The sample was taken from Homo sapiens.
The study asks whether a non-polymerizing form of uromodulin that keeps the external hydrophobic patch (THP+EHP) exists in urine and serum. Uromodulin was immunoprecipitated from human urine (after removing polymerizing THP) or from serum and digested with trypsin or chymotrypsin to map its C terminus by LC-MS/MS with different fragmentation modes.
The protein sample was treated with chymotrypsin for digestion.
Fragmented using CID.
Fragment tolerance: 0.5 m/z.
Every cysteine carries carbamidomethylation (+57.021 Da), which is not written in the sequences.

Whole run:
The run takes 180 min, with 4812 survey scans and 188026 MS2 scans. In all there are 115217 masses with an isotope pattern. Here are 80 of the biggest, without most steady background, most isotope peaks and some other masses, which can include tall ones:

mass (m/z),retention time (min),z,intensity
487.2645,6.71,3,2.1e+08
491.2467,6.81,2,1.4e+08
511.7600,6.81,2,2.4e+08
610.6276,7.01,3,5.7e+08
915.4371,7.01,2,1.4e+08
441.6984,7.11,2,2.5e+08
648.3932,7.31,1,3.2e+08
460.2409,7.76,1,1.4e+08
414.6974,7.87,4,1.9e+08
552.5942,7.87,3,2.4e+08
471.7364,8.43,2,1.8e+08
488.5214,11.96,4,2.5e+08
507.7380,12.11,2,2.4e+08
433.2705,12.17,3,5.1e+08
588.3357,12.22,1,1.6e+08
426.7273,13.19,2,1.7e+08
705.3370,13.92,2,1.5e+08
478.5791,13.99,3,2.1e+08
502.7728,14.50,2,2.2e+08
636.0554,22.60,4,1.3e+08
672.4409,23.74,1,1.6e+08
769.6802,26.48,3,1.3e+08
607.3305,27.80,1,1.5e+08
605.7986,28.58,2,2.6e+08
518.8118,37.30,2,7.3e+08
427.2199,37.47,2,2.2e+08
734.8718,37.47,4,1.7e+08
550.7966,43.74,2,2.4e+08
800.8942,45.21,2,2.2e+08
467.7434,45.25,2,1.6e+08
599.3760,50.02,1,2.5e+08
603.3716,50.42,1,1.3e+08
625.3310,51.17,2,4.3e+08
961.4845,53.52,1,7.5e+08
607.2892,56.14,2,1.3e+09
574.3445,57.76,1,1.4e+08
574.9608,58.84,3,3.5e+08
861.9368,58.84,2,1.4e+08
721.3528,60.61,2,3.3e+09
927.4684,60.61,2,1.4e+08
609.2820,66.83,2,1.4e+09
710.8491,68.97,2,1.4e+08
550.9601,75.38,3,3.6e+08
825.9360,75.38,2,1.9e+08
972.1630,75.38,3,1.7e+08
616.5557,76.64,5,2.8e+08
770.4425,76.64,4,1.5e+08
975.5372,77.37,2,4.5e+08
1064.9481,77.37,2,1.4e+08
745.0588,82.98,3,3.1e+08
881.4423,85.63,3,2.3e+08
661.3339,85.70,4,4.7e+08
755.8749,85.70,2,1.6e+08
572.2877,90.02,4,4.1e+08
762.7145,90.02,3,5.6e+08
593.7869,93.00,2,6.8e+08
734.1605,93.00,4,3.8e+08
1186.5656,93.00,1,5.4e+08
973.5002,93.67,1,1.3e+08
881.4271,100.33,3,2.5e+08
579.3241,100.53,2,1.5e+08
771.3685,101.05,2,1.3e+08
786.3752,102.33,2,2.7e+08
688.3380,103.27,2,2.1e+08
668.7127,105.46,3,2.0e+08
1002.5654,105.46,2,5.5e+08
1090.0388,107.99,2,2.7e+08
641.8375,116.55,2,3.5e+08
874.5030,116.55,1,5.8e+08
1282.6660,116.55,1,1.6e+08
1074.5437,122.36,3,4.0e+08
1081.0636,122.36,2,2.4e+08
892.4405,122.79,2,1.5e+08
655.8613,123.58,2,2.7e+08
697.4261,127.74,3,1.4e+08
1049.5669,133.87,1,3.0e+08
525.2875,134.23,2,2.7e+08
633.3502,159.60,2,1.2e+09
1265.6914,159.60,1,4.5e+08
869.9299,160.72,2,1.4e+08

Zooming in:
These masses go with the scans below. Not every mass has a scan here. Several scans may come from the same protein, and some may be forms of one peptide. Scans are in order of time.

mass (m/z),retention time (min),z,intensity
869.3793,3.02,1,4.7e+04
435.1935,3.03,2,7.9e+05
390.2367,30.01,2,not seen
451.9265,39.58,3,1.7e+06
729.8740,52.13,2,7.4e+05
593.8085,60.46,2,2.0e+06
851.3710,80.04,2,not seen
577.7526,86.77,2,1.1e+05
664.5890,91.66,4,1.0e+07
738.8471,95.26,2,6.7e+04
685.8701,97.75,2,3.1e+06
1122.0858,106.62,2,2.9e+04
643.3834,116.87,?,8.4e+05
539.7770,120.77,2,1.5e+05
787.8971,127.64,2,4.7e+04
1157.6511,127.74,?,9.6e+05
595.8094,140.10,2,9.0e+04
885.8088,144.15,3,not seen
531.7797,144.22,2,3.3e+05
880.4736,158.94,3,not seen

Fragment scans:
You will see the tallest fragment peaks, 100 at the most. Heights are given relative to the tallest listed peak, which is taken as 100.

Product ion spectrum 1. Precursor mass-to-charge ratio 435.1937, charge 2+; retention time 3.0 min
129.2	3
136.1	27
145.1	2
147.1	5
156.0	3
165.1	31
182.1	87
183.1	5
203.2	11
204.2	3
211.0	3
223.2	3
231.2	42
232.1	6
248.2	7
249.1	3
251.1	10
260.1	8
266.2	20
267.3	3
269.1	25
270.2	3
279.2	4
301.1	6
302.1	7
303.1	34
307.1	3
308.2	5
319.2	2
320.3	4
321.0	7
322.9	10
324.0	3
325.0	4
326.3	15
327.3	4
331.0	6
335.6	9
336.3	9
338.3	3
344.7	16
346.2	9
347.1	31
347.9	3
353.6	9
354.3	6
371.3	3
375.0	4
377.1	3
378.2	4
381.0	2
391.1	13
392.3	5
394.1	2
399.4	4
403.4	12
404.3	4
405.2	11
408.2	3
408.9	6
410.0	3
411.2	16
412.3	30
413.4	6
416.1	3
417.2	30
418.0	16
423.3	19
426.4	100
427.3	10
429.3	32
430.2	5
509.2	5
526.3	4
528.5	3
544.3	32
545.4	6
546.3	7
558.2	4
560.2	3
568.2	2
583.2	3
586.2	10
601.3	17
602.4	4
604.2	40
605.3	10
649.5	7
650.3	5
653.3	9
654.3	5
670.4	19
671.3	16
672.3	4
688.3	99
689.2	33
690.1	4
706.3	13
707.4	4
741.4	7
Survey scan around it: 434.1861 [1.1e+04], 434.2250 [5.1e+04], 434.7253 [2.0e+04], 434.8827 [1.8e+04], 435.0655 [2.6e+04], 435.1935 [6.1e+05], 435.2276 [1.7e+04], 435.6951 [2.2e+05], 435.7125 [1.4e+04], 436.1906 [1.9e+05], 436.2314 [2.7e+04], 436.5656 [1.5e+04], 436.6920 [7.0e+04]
Putative peptide: KHYDGSY (99%)
Assigned peaks:
mz,ion
136.1,immonium Y
182.1,y1
248.2,b2-H2O
251.1,y2-H2O
266.2,b2
269.1,y2
308.2,y3-H2O
411.2,b3-H2O
426.4,parent-H2O 2+
429.3,b3
430.2,b3 M+1
526.3,b4-H2O
544.3,b4
545.4,b4 M+1
586.2,y5-H2O
601.3,b5
602.4,b5 M+1
604.2,y5
605.3,y5 M+1
670.4,b6-H2O
688.3,b6
689.2,b6 M+1
741.4,y6

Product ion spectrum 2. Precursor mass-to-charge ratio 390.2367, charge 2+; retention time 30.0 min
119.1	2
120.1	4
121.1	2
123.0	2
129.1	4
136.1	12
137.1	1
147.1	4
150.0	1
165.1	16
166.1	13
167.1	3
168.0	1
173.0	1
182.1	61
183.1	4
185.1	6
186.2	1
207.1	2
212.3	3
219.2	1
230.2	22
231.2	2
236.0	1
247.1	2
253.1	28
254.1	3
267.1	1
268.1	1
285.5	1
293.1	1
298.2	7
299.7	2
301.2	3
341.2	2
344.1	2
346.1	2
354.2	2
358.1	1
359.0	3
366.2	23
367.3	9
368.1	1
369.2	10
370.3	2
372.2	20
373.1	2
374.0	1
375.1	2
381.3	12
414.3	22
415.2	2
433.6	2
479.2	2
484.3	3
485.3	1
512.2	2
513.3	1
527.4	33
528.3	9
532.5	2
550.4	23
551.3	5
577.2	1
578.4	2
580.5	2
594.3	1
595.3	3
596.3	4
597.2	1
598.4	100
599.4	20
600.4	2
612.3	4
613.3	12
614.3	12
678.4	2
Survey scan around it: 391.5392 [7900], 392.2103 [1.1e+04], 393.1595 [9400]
Putative peptide: TKALLAY (99%)
Assigned peaks:
mz,ion
136.1,immonium Y
165.1,y1-NH3
182.1,y1
212.3,b2-H2O
230.2,b2
253.1,y2
301.2,b3
366.2,y3
381.3,parent-H2O 2+
414.3,b4
415.2,b4 M+1
527.4,b5
528.3,b5 M+1
550.4,y5
551.3,y5 M+1
598.4,b6
599.4,b6 M+1

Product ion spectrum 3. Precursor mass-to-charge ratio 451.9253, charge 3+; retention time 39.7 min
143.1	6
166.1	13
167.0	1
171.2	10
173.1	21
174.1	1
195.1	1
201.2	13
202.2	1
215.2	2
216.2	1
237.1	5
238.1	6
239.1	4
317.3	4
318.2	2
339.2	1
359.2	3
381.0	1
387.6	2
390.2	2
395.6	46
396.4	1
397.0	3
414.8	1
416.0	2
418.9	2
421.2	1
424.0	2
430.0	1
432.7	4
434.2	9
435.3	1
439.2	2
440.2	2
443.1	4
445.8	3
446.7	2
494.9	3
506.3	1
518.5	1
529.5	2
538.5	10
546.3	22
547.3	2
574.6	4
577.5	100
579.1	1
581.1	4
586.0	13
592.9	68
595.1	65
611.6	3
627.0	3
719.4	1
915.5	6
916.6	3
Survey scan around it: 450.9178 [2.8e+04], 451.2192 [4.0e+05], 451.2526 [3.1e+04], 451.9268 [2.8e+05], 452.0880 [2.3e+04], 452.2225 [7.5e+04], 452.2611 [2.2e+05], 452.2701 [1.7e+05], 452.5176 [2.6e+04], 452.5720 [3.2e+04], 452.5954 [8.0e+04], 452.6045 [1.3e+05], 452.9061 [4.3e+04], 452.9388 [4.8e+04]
Putative peptide: TVTHPVVRNALF (99%)
Assigned peaks:
mz,ion
166.1,y1
173.1,a2
201.2,b2
439.2,b4
445.8,b8 2+
538.5,b10 2+
577.5,y10 2+
586.0,b11-H2O 2+
595.1,b11 2+
627.0,y11 2+
915.5,y8
916.6,y8 M+1

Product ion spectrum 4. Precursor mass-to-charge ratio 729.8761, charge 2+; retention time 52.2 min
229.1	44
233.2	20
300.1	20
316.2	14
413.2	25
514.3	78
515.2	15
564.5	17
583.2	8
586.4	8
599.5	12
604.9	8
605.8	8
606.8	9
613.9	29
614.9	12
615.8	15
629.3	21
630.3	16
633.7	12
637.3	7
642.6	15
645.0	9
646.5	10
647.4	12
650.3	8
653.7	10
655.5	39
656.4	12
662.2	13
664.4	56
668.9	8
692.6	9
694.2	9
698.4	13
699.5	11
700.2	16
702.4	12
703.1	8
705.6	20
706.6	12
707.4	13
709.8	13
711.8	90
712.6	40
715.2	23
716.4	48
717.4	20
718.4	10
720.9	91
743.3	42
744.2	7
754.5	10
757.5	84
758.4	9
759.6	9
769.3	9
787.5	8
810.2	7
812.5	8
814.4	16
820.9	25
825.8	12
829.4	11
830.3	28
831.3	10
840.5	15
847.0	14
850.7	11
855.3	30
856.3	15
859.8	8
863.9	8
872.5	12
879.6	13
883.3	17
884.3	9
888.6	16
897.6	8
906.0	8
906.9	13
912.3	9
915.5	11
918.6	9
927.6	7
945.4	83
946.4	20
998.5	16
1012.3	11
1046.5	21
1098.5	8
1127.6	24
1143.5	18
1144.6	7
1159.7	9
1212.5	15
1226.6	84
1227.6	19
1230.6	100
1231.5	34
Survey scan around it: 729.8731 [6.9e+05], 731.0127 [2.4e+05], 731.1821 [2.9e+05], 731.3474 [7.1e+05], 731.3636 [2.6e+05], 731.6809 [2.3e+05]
Putative peptide: NNAIKGGVEDEVTL (99%)
Assigned peaks:
mz,ion
229.1,b2
233.2,y2
300.1,b3
413.2,b4
615.8,y12 2+
637.3,b7-H2O
664.4,b13 2+
720.9,parent-H2O 2+
754.5,b8
918.6,y9
998.5,b10
1046.5,y10
1127.6,b11
1159.7,y11
1226.6,b12
1227.6,b12 M+1
1230.6,y12
1231.5,y12 M+1

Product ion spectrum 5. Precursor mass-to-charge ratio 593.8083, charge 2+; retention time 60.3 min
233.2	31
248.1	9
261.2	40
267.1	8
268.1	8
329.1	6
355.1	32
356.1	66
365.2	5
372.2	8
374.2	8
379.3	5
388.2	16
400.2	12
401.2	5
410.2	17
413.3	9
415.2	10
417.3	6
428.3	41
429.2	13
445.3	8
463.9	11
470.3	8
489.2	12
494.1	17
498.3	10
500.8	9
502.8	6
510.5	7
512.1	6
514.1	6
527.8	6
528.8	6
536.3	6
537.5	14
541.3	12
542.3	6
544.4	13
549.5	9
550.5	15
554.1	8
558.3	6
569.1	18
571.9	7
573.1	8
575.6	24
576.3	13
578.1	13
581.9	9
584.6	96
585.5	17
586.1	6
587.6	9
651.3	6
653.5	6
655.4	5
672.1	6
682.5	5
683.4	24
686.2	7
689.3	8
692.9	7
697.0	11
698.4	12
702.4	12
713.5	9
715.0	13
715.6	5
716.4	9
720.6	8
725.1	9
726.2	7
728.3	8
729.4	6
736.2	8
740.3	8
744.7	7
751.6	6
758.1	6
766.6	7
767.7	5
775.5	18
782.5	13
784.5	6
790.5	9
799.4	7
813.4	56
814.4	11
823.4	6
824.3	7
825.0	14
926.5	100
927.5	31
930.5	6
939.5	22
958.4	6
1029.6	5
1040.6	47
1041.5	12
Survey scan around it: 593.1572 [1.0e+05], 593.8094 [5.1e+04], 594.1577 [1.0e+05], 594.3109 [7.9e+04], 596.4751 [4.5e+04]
Putative peptide: IFIDEAHITQ (99%)
Assigned peaks:
mz,ion
233.2,a2
248.1,y2
261.2,b2
374.2,b3
463.9,y8 2+
489.2,b4
498.3,y4
537.5,y9 2+
584.6,parent-H2O 2+
689.3,b6
698.4,y6
813.4,y7
814.4,y7 M+1
926.5,y8
927.5,y8 M+1
939.5,b8
1040.6,b9
1041.5,b9 M+1

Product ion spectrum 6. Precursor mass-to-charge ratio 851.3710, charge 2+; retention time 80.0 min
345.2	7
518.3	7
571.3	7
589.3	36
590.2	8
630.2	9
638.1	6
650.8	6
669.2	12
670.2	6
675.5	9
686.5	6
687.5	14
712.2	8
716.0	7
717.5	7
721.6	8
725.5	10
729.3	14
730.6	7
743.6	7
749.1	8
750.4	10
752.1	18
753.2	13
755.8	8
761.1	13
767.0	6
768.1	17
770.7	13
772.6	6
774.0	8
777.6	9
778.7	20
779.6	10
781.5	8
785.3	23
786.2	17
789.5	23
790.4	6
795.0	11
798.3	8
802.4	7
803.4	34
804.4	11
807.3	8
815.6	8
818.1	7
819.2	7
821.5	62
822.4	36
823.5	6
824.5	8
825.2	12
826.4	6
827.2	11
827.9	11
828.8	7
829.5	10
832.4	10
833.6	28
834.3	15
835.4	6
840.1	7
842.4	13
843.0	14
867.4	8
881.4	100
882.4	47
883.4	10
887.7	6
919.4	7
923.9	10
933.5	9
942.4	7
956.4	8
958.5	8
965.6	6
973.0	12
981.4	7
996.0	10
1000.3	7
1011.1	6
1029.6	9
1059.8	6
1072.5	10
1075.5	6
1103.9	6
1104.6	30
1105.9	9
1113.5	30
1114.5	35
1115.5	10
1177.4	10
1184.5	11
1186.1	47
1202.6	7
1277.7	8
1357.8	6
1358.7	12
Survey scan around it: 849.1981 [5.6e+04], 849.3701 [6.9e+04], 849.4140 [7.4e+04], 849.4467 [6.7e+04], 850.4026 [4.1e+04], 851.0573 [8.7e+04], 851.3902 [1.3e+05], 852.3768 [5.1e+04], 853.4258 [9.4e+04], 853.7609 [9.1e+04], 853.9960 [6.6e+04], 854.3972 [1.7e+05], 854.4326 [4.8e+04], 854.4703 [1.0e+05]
Putative peptide: YEPQAPSAEVEMTSY (85%); anything else (15%)
Assigned peaks:
mz,ion
518.3,b4
571.3,b5-H2O
589.3,b5
590.2,b5 M+1
630.2,y5
669.2,b6-NH3
670.2,b6-NH3 M+1
686.5,b6
729.3,y6
842.4,parent-H2O 2+
956.4,b9-NH3
1072.5,b10
1113.5,y10
1184.5,y11

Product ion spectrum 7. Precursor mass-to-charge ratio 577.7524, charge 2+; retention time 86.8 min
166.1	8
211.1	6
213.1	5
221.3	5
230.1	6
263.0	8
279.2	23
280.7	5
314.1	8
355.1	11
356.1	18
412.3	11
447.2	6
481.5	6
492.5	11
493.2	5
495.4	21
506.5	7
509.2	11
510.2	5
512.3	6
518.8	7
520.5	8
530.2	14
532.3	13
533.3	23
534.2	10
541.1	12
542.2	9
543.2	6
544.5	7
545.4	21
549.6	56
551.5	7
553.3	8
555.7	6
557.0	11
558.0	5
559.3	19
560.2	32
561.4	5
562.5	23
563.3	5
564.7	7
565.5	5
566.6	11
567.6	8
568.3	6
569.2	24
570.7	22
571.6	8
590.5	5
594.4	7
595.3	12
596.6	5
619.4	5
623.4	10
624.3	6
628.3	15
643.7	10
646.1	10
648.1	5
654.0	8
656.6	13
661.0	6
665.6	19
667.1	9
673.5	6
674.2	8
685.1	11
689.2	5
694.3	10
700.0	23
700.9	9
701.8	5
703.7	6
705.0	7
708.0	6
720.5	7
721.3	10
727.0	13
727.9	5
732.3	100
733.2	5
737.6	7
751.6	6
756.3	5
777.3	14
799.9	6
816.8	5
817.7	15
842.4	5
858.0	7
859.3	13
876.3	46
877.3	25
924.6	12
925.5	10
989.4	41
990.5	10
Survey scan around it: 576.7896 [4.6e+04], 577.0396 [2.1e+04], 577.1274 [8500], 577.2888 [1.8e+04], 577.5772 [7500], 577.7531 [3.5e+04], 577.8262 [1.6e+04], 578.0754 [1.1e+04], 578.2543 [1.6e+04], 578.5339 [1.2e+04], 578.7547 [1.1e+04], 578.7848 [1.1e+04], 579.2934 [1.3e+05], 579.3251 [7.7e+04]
Putative peptide: GCGEQNMVLF (99%)
Assigned peaks:
mz,ion
166.1,y1
279.2,y2
509.2,y4
532.3,b5
623.4,y5
628.3,b6-H2O
777.3,b7
859.3,b8-NH3
876.3,b8
877.3,b8 M+1
989.4,b9
990.5,b9 M+1

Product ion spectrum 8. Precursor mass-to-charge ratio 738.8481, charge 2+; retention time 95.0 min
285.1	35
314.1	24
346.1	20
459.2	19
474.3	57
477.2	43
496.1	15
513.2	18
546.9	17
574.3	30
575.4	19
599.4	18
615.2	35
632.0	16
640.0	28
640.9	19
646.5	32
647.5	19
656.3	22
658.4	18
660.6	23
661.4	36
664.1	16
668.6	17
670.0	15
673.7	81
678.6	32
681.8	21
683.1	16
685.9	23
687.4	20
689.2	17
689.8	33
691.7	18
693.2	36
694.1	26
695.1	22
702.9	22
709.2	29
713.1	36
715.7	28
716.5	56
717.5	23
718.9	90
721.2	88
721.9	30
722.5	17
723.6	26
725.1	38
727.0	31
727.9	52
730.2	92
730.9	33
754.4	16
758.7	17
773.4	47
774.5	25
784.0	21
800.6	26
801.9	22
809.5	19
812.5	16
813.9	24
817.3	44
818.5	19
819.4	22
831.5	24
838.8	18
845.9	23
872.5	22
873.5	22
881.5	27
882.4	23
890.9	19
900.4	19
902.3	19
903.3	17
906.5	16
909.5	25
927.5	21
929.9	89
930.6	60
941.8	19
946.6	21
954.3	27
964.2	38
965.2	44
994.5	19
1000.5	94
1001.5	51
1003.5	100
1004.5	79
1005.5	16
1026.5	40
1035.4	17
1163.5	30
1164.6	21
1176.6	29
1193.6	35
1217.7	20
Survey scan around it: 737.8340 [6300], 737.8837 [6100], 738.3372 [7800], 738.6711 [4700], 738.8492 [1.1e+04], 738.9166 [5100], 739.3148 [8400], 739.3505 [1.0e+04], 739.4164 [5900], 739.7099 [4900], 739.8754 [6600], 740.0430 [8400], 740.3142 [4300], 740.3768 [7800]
Putative peptide: SLLCPSGGEVSEEL (75%); anything else (25%)
Assigned peaks:
mz,ion
314.1,b3
459.2,y4-H2O
474.3,b4
477.2,y4
658.4,b6
730.2,parent-H2O 2+
754.4,b8-H2O
819.4,y8
906.5,y9
1000.5,b10
1001.5,b10 M+1
1003.5,y10
1004.5,y10 M+1
1163.5,y11
1164.6,y11 M+1

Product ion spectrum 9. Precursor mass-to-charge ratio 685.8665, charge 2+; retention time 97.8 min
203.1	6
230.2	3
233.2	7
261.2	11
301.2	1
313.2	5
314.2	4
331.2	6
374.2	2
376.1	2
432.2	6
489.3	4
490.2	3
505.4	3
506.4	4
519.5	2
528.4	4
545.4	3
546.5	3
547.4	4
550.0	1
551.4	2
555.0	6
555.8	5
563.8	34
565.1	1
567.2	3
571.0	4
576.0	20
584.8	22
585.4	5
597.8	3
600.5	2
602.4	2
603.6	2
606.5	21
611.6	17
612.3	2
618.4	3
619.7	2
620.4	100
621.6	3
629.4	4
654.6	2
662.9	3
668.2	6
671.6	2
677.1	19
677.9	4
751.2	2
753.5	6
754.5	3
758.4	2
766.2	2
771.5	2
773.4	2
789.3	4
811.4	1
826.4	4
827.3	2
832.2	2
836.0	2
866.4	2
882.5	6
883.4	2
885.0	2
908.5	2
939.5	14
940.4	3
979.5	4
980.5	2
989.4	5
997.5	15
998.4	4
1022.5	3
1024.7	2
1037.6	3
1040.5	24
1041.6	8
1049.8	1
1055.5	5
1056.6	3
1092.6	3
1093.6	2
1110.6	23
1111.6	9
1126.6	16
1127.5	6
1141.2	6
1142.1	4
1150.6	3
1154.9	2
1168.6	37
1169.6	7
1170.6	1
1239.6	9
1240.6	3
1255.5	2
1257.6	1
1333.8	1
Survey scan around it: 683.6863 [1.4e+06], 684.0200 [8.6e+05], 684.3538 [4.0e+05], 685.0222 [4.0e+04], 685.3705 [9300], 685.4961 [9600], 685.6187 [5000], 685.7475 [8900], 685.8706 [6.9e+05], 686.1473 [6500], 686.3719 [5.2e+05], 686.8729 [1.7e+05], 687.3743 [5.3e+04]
Compared with scan 5, the neutral mass is about 184.12 Da heavier. Shared peaks include scan 5's b2, b3, b4, b8 and b9. Moved by the same mass, divided by the ion's charge: that scan's y2 to 432.2 (y4 here), y6 to 882.5 (y8 here), y7 to 997.5 (y9 here), y8 to 1110.6 (y10 here), y9 2+ to 629.4 (y11 2+ here).
Putative peptide: IFIDEAHITQAL (90%)
Assigned peaks:
mz,ion
203.1,y2
233.2,a2
261.2,b2
313.2,y3-H2O
331.2,y3
374.2,b3
432.2,y4
489.3,b4
545.4,y5
576.0,b10-H2O 2+
584.8,b10 2+
611.6,b11-H2O 2+
618.4,b5
620.4,b11 2+ or y11-H2O 2+
629.4,y11 2+
677.1,parent-H2O 2+
753.5,y7
754.5,y7 M+1
826.4,b7
827.3,b7 M+1
882.5,y8
883.4,y8 M+1
939.5,b8
940.4,b8 M+1
979.5,y9-H2O
997.5,y9
998.4,y9 M+1
1022.5,b9-H2O
1040.5,b9
1041.6,b9 M+1
1092.6,y10-H2O
1110.6,y10
1111.6,y10 M+1
1150.6,b10-H2O
1168.6,b10
1169.6,b10 M+1
1239.6,b11

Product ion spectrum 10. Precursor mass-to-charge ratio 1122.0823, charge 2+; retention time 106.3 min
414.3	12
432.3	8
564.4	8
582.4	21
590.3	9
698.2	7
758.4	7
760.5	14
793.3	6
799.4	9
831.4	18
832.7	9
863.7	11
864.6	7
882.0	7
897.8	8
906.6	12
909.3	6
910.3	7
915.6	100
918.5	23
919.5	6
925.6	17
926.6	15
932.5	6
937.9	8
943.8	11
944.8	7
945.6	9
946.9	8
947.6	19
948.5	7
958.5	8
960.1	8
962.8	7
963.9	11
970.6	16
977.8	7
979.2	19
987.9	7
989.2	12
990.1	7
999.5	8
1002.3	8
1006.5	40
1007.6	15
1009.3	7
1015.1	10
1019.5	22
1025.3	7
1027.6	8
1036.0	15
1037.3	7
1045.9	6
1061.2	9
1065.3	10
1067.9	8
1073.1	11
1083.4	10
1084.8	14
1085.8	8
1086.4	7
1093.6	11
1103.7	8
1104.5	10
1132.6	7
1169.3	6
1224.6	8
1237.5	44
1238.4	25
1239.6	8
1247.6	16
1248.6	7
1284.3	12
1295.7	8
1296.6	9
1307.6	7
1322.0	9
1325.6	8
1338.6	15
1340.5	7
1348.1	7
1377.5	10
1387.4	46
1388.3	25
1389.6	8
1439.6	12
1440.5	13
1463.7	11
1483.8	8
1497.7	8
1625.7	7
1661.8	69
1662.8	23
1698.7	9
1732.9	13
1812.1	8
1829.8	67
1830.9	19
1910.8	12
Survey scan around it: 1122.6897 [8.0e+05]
Putative peptide: LTAQPAPTSEDLTSATNIVKW (99%)
Assigned peaks:
mz,ion
414.3,b4
432.3,y3
564.4,b6-H2O
582.4,b6
760.5,y6
831.4,y7
915.6,y17 2+
918.5,y8
919.5,y8 M+1
970.6,y18-H2O 2+
1015.1,y19 2+
1019.5,y9
1093.6,b11-H2O
1132.6,y10
1224.6,b12
1247.6,y11
1248.6,y11 M+1
1307.6,b13-H2O
1325.6,b13
1463.7,y13
1483.8,b15
1661.8,y15
1662.8,y15 M+1
1698.7,b17
1732.9,y16
1829.8,y17
1830.9,y17 M+1

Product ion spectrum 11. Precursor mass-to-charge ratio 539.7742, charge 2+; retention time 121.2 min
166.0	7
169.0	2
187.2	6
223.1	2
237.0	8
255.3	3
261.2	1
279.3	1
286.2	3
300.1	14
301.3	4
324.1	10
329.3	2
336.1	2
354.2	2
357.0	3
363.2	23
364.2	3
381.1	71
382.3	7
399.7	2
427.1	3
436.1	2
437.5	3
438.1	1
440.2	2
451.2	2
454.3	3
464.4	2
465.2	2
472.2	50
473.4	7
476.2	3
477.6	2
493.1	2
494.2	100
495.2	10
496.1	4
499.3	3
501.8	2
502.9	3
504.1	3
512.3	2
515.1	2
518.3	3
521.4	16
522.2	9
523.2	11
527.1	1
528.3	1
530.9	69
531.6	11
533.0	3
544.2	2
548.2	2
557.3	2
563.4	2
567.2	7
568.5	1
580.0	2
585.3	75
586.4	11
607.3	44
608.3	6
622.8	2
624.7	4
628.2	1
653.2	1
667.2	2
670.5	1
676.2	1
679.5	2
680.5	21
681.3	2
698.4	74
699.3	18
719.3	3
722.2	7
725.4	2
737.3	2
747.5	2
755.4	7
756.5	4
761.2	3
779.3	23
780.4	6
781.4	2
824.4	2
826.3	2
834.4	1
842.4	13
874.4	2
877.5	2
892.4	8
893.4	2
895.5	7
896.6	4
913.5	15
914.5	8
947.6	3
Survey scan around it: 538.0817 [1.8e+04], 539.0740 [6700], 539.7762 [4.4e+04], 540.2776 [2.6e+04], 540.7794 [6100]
Putative peptide: SVLGDILGSAM[Oxidation] (99%)
Assigned peaks:
mz,ion
166.0,y1
187.2,b2
237.0,y2
300.1,b3
324.1,y3
363.2,y4-H2O
364.2,y4-H2O M+1
381.1,y4
382.3,y4 M+1
454.3,b5-H2O
472.2,b5
473.4,b5 M+1
476.2,y5-H2O
494.2,y5
495.2,y5 M+1
530.9,parent-H2O 2+
531.6,parent-NH3 2+
567.2,b6-H2O
585.3,b6
586.4,b6 M+1
607.3,y6
608.3,y6 M+1
680.5,b7-H2O
681.3,b7-H2O M+1
698.4,b7
699.3,b7 M+1
722.2,y7
755.4,b8
756.5,b8 M+1
761.2,y8-H2O
779.3,y8
780.4,y8 M+1
842.4,b9
892.4,y9
893.4,y9 M+1
895.5,b10-H2O
896.6,b10-H2O M+1
913.5,b10
914.5,b10 M+1

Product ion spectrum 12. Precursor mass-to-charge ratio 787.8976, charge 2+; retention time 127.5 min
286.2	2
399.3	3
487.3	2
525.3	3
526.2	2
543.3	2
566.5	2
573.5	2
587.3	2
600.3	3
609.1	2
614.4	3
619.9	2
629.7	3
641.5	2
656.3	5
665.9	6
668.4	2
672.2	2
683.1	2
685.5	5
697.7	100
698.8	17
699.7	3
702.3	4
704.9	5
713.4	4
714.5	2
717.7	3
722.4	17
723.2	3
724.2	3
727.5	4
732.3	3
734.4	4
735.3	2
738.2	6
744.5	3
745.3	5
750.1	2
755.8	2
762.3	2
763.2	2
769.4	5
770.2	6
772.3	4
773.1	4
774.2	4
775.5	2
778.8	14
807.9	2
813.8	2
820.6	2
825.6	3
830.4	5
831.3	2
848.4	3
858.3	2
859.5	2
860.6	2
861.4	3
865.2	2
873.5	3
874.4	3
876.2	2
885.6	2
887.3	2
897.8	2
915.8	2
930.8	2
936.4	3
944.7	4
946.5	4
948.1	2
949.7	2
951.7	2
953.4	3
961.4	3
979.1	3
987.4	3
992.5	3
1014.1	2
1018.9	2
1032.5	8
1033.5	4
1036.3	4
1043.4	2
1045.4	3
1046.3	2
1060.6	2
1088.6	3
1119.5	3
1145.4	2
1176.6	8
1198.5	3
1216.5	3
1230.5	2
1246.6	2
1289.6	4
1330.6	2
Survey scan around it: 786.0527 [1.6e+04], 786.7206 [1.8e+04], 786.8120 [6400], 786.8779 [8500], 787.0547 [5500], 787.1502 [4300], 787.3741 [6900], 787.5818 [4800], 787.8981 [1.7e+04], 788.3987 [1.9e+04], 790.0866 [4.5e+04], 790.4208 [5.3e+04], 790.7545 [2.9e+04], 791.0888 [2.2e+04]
Putative peptide: GDILGSAMQNTQNLL (99%)
Assigned peaks:
mz,ion
286.2,b3
399.3,b4
525.3,b6-H2O
543.3,b6
614.4,b7
702.3,y6
745.3,b8
778.8,parent-H2O 2+
830.4,y7
831.3,y7 M+1
873.5,b9
961.4,y8
987.4,b10
1032.5,y9
1033.5,y9 M+1
1088.6,b11
1119.5,y10
1198.5,b12-H2O
1216.5,b12
1289.6,y12
1330.6,b13

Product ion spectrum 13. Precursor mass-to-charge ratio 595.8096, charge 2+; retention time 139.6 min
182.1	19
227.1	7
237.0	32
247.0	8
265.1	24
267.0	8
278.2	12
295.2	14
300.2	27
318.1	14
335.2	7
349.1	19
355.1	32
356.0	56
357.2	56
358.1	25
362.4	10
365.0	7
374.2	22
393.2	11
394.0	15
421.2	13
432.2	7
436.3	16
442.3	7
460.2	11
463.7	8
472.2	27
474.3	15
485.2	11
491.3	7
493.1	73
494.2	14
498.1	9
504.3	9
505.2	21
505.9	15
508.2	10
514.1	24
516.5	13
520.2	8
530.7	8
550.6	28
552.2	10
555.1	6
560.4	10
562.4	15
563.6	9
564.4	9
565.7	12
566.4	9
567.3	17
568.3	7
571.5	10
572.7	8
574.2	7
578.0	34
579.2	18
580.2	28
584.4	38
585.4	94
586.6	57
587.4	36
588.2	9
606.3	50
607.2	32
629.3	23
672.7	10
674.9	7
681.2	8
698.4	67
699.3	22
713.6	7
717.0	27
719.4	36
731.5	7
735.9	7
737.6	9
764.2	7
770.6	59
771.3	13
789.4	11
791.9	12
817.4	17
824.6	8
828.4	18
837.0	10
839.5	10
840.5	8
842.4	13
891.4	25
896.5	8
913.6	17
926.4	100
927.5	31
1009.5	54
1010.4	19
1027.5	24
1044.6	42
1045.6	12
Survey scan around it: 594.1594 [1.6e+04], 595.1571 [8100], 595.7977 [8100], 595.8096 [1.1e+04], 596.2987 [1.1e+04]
Compared with scan 11, the neutral mass is about 112.07 Da heavier. Shared peaks include that scan's b3, b5, b6, b7 and b9. Moved by the same mass: that scan's y1 to 278.2 (y2 here), y2 to 349.1 (y3 here), y3 to 436.3 (y4 here), y4 to 493.1 (y5 here), y5 to 606.3 (y6 here).
Putative peptide: SVLGDILGSAMQ (99%)
Assigned peaks:
mz,ion
278.2,y2
300.2,b3
349.1,y3
436.3,y4
472.2,b5
493.1,y5
494.2,y5 M+1
567.3,b6-H2O
568.3,b6-H2O M+1
585.4,b6
606.3,y6
698.4,b7
699.3,b7 M+1
719.4,y7
817.4,y8-NH3
842.4,b9
891.4,y9
896.5,b10-NH3
1044.6,b11
1045.6,b11 M+1

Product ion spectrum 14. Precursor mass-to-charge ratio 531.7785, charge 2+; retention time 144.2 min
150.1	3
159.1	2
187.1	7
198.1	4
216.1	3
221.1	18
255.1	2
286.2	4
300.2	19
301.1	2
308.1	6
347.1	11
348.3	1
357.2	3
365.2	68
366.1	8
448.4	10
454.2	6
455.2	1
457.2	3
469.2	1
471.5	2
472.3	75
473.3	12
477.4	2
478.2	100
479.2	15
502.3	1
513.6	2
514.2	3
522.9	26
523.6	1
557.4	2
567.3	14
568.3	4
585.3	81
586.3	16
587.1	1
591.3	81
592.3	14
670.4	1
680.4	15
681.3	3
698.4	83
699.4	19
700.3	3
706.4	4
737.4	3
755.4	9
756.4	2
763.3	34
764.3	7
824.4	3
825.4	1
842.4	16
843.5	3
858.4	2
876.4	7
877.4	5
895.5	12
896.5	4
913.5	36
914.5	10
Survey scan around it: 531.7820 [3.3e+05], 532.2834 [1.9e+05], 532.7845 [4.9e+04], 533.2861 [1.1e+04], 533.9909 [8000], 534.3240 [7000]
Compared with scan 11, this peptide measures about 15.99 Da lighter. The peaks in common include that scan's b2, b3, b5, b6, b7, b8, b9 and b10. Moved by the same mass: that scan's y1 to 150.1, y2 to 221.1, y3 to 308.1, y4 to 365.2, y5 to 478.2.
Putative peptide: SVLGDILGSAM (99%)
Assigned peaks:
mz,ion
150.1,y1
159.1,a2
187.1,b2
221.1,y2
300.2,b3
308.1,y3
347.1,y4-H2O
357.2,b4
365.2,y4
366.1,y4 M+1
454.2,b5-H2O
472.3,b5
473.3,b5 M+1
478.2,y5
479.2,y5 M+1
522.9,parent-H2O 2+
567.3,b6-H2O
568.3,b6-H2O M+1
585.3,b6
586.3,b6 M+1
591.3,y6
592.3,y6 M+1
680.4,b7-H2O
681.3,b7-H2O M+1
698.4,b7
699.4,b7 M+1
706.4,y7
737.4,b8-H2O
755.4,b8
756.4,b8 M+1
763.3,y8
764.3,y8 M+1
824.4,b9-H2O
825.4,b9-H2O M+1
842.4,b9
843.5,b9 M+1
876.4,y9
877.4,y9 M+1
895.5,b10-H2O
896.5,b10-H2O M+1
913.5,b10
914.5,b10 M+1

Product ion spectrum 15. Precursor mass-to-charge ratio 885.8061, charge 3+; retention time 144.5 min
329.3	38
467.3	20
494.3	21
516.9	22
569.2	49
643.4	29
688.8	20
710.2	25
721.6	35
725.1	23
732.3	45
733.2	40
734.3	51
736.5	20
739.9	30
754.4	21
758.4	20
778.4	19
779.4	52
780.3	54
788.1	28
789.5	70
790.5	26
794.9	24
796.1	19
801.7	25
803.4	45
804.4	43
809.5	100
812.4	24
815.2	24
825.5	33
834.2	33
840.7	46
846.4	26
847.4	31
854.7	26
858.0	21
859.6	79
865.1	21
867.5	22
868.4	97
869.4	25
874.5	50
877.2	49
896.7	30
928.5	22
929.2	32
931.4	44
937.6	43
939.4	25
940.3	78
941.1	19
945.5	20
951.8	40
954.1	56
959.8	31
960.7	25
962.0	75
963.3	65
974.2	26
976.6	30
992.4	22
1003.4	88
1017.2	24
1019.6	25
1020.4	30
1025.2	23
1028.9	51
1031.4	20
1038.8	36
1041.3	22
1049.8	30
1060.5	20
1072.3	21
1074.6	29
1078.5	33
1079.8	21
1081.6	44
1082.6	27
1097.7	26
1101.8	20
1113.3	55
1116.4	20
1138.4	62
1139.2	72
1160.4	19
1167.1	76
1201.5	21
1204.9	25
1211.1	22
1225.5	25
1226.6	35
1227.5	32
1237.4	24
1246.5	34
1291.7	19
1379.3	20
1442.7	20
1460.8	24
Putative peptide: KLPPNVVEESARASVSVLGDILGSAM[Oxidation] (90%)
Assigned peaks:
mz,ion
494.3,y5
721.6,b21 3+
739.9,b14 2+
778.4,b23 3+
779.4,y8
789.5,b15 2+
825.5,y17 2+
939.4,b18 2+
1025.2,b20 2+
1060.5,y11-H2O
1078.5,y11
1081.6,b21 2+
1138.4,b22 2+
1167.1,b23 2+
1460.8,b14-H2O

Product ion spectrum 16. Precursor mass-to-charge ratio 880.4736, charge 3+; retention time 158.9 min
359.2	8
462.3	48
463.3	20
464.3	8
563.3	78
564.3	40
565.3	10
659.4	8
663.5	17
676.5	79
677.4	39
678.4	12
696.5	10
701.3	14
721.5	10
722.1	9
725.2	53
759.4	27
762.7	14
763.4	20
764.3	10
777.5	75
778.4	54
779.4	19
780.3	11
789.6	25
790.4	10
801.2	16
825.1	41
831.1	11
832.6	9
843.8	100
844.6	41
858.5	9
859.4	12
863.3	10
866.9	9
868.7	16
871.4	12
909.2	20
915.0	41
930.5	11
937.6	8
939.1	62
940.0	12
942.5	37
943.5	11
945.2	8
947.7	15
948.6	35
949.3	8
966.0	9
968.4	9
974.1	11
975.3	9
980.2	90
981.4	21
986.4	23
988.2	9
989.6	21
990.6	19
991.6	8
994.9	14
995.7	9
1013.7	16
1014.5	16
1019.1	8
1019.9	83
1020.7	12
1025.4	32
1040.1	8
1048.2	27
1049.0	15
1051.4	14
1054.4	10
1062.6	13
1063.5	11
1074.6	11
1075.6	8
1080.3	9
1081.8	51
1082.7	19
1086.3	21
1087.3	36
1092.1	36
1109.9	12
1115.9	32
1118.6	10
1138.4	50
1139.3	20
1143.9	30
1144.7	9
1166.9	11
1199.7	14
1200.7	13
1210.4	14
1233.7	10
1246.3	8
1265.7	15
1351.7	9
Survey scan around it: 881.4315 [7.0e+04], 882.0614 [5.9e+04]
Against scan 15, the neutral mass is about 16.00 Da lighter. The peaks in common include that scan's b15 2+, b18 2+, b20 2+, b21 2+, b22 2+ and b23 2+. Moved by the same mass: that scan's y8 to 763.4, y11 to 1062.6.
Putative peptide: KLPPNVVEESARASVSVLGDILGSAM (90%)
Assigned peaks:
mz,ion
696.5,b13 2+
763.4,y8
764.3,y8 M+1
789.6,b15 2+
858.5,y9-H2O
939.1,b18 2+
975.3,y10
989.6,b9-NH3
1025.4,b20 2+
1062.6,y11
1063.5,y11 M+1
1081.8,b21 2+
1138.4,b22 2+
1166.9,b23 2+
1199.7,y24 2+
1210.4,b24 2+

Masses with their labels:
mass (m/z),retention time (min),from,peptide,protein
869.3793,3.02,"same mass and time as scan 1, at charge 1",KHYDGSY,A2M
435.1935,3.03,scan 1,KHYDGSY,A2M
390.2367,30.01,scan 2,TKALLAY,A2M (or a close relative)
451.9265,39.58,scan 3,TVTHPVVRNALF,A2M
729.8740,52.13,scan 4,NNAIKGGVEDEVTL,A2M
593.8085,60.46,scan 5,IFIDEAHITQ,A2M (or a close relative)
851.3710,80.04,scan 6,YEPQAPSAEVEMTSY,A2M
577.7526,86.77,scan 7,GCGEQNMVLF,A2M (or a close relative)
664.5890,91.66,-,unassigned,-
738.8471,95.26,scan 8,SLLCPSGGEVSEEL (uncertain),"A2M, if the peptide is right"
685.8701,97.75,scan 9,IFIDEAHITQAL,A2M
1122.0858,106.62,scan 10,LTAQPAPTSEDLTSATNIVKW,A2M
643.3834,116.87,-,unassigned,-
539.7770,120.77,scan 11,SVLGDILGSAM[Oxidation],A2M (or a close relative)
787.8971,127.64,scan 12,GDILGSAMQNTQNLL,A2M
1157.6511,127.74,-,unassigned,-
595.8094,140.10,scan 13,SVLGDILGSAMQ,A2M (or a close relative)
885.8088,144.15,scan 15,KLPPNVVEESARASVSVLGDILGSAM[Oxidation],A2M
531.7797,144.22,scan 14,SVLGDILGSAM,A2M (or a close relative)
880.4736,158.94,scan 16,KLPPNVVEESARASVSVLGDILGSAM,A2M

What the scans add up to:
- Scans 1, 2, 3, 4, 5, 6, 7, 9, 10, 11, 12, 13, 14, 15 and 16: 13 peptides of Alpha-2-macroglobulin (A2M, P01023). These scans cover residues 934-966, 971-980, 1019-1025, 1056-1067, 1088-1101, 1115-1126, 1146-1152, 1197-1211 and 1217-1237 of its 1474 residues. 5 of the peptides could also come from a close relative. Scan 8 may belong here too.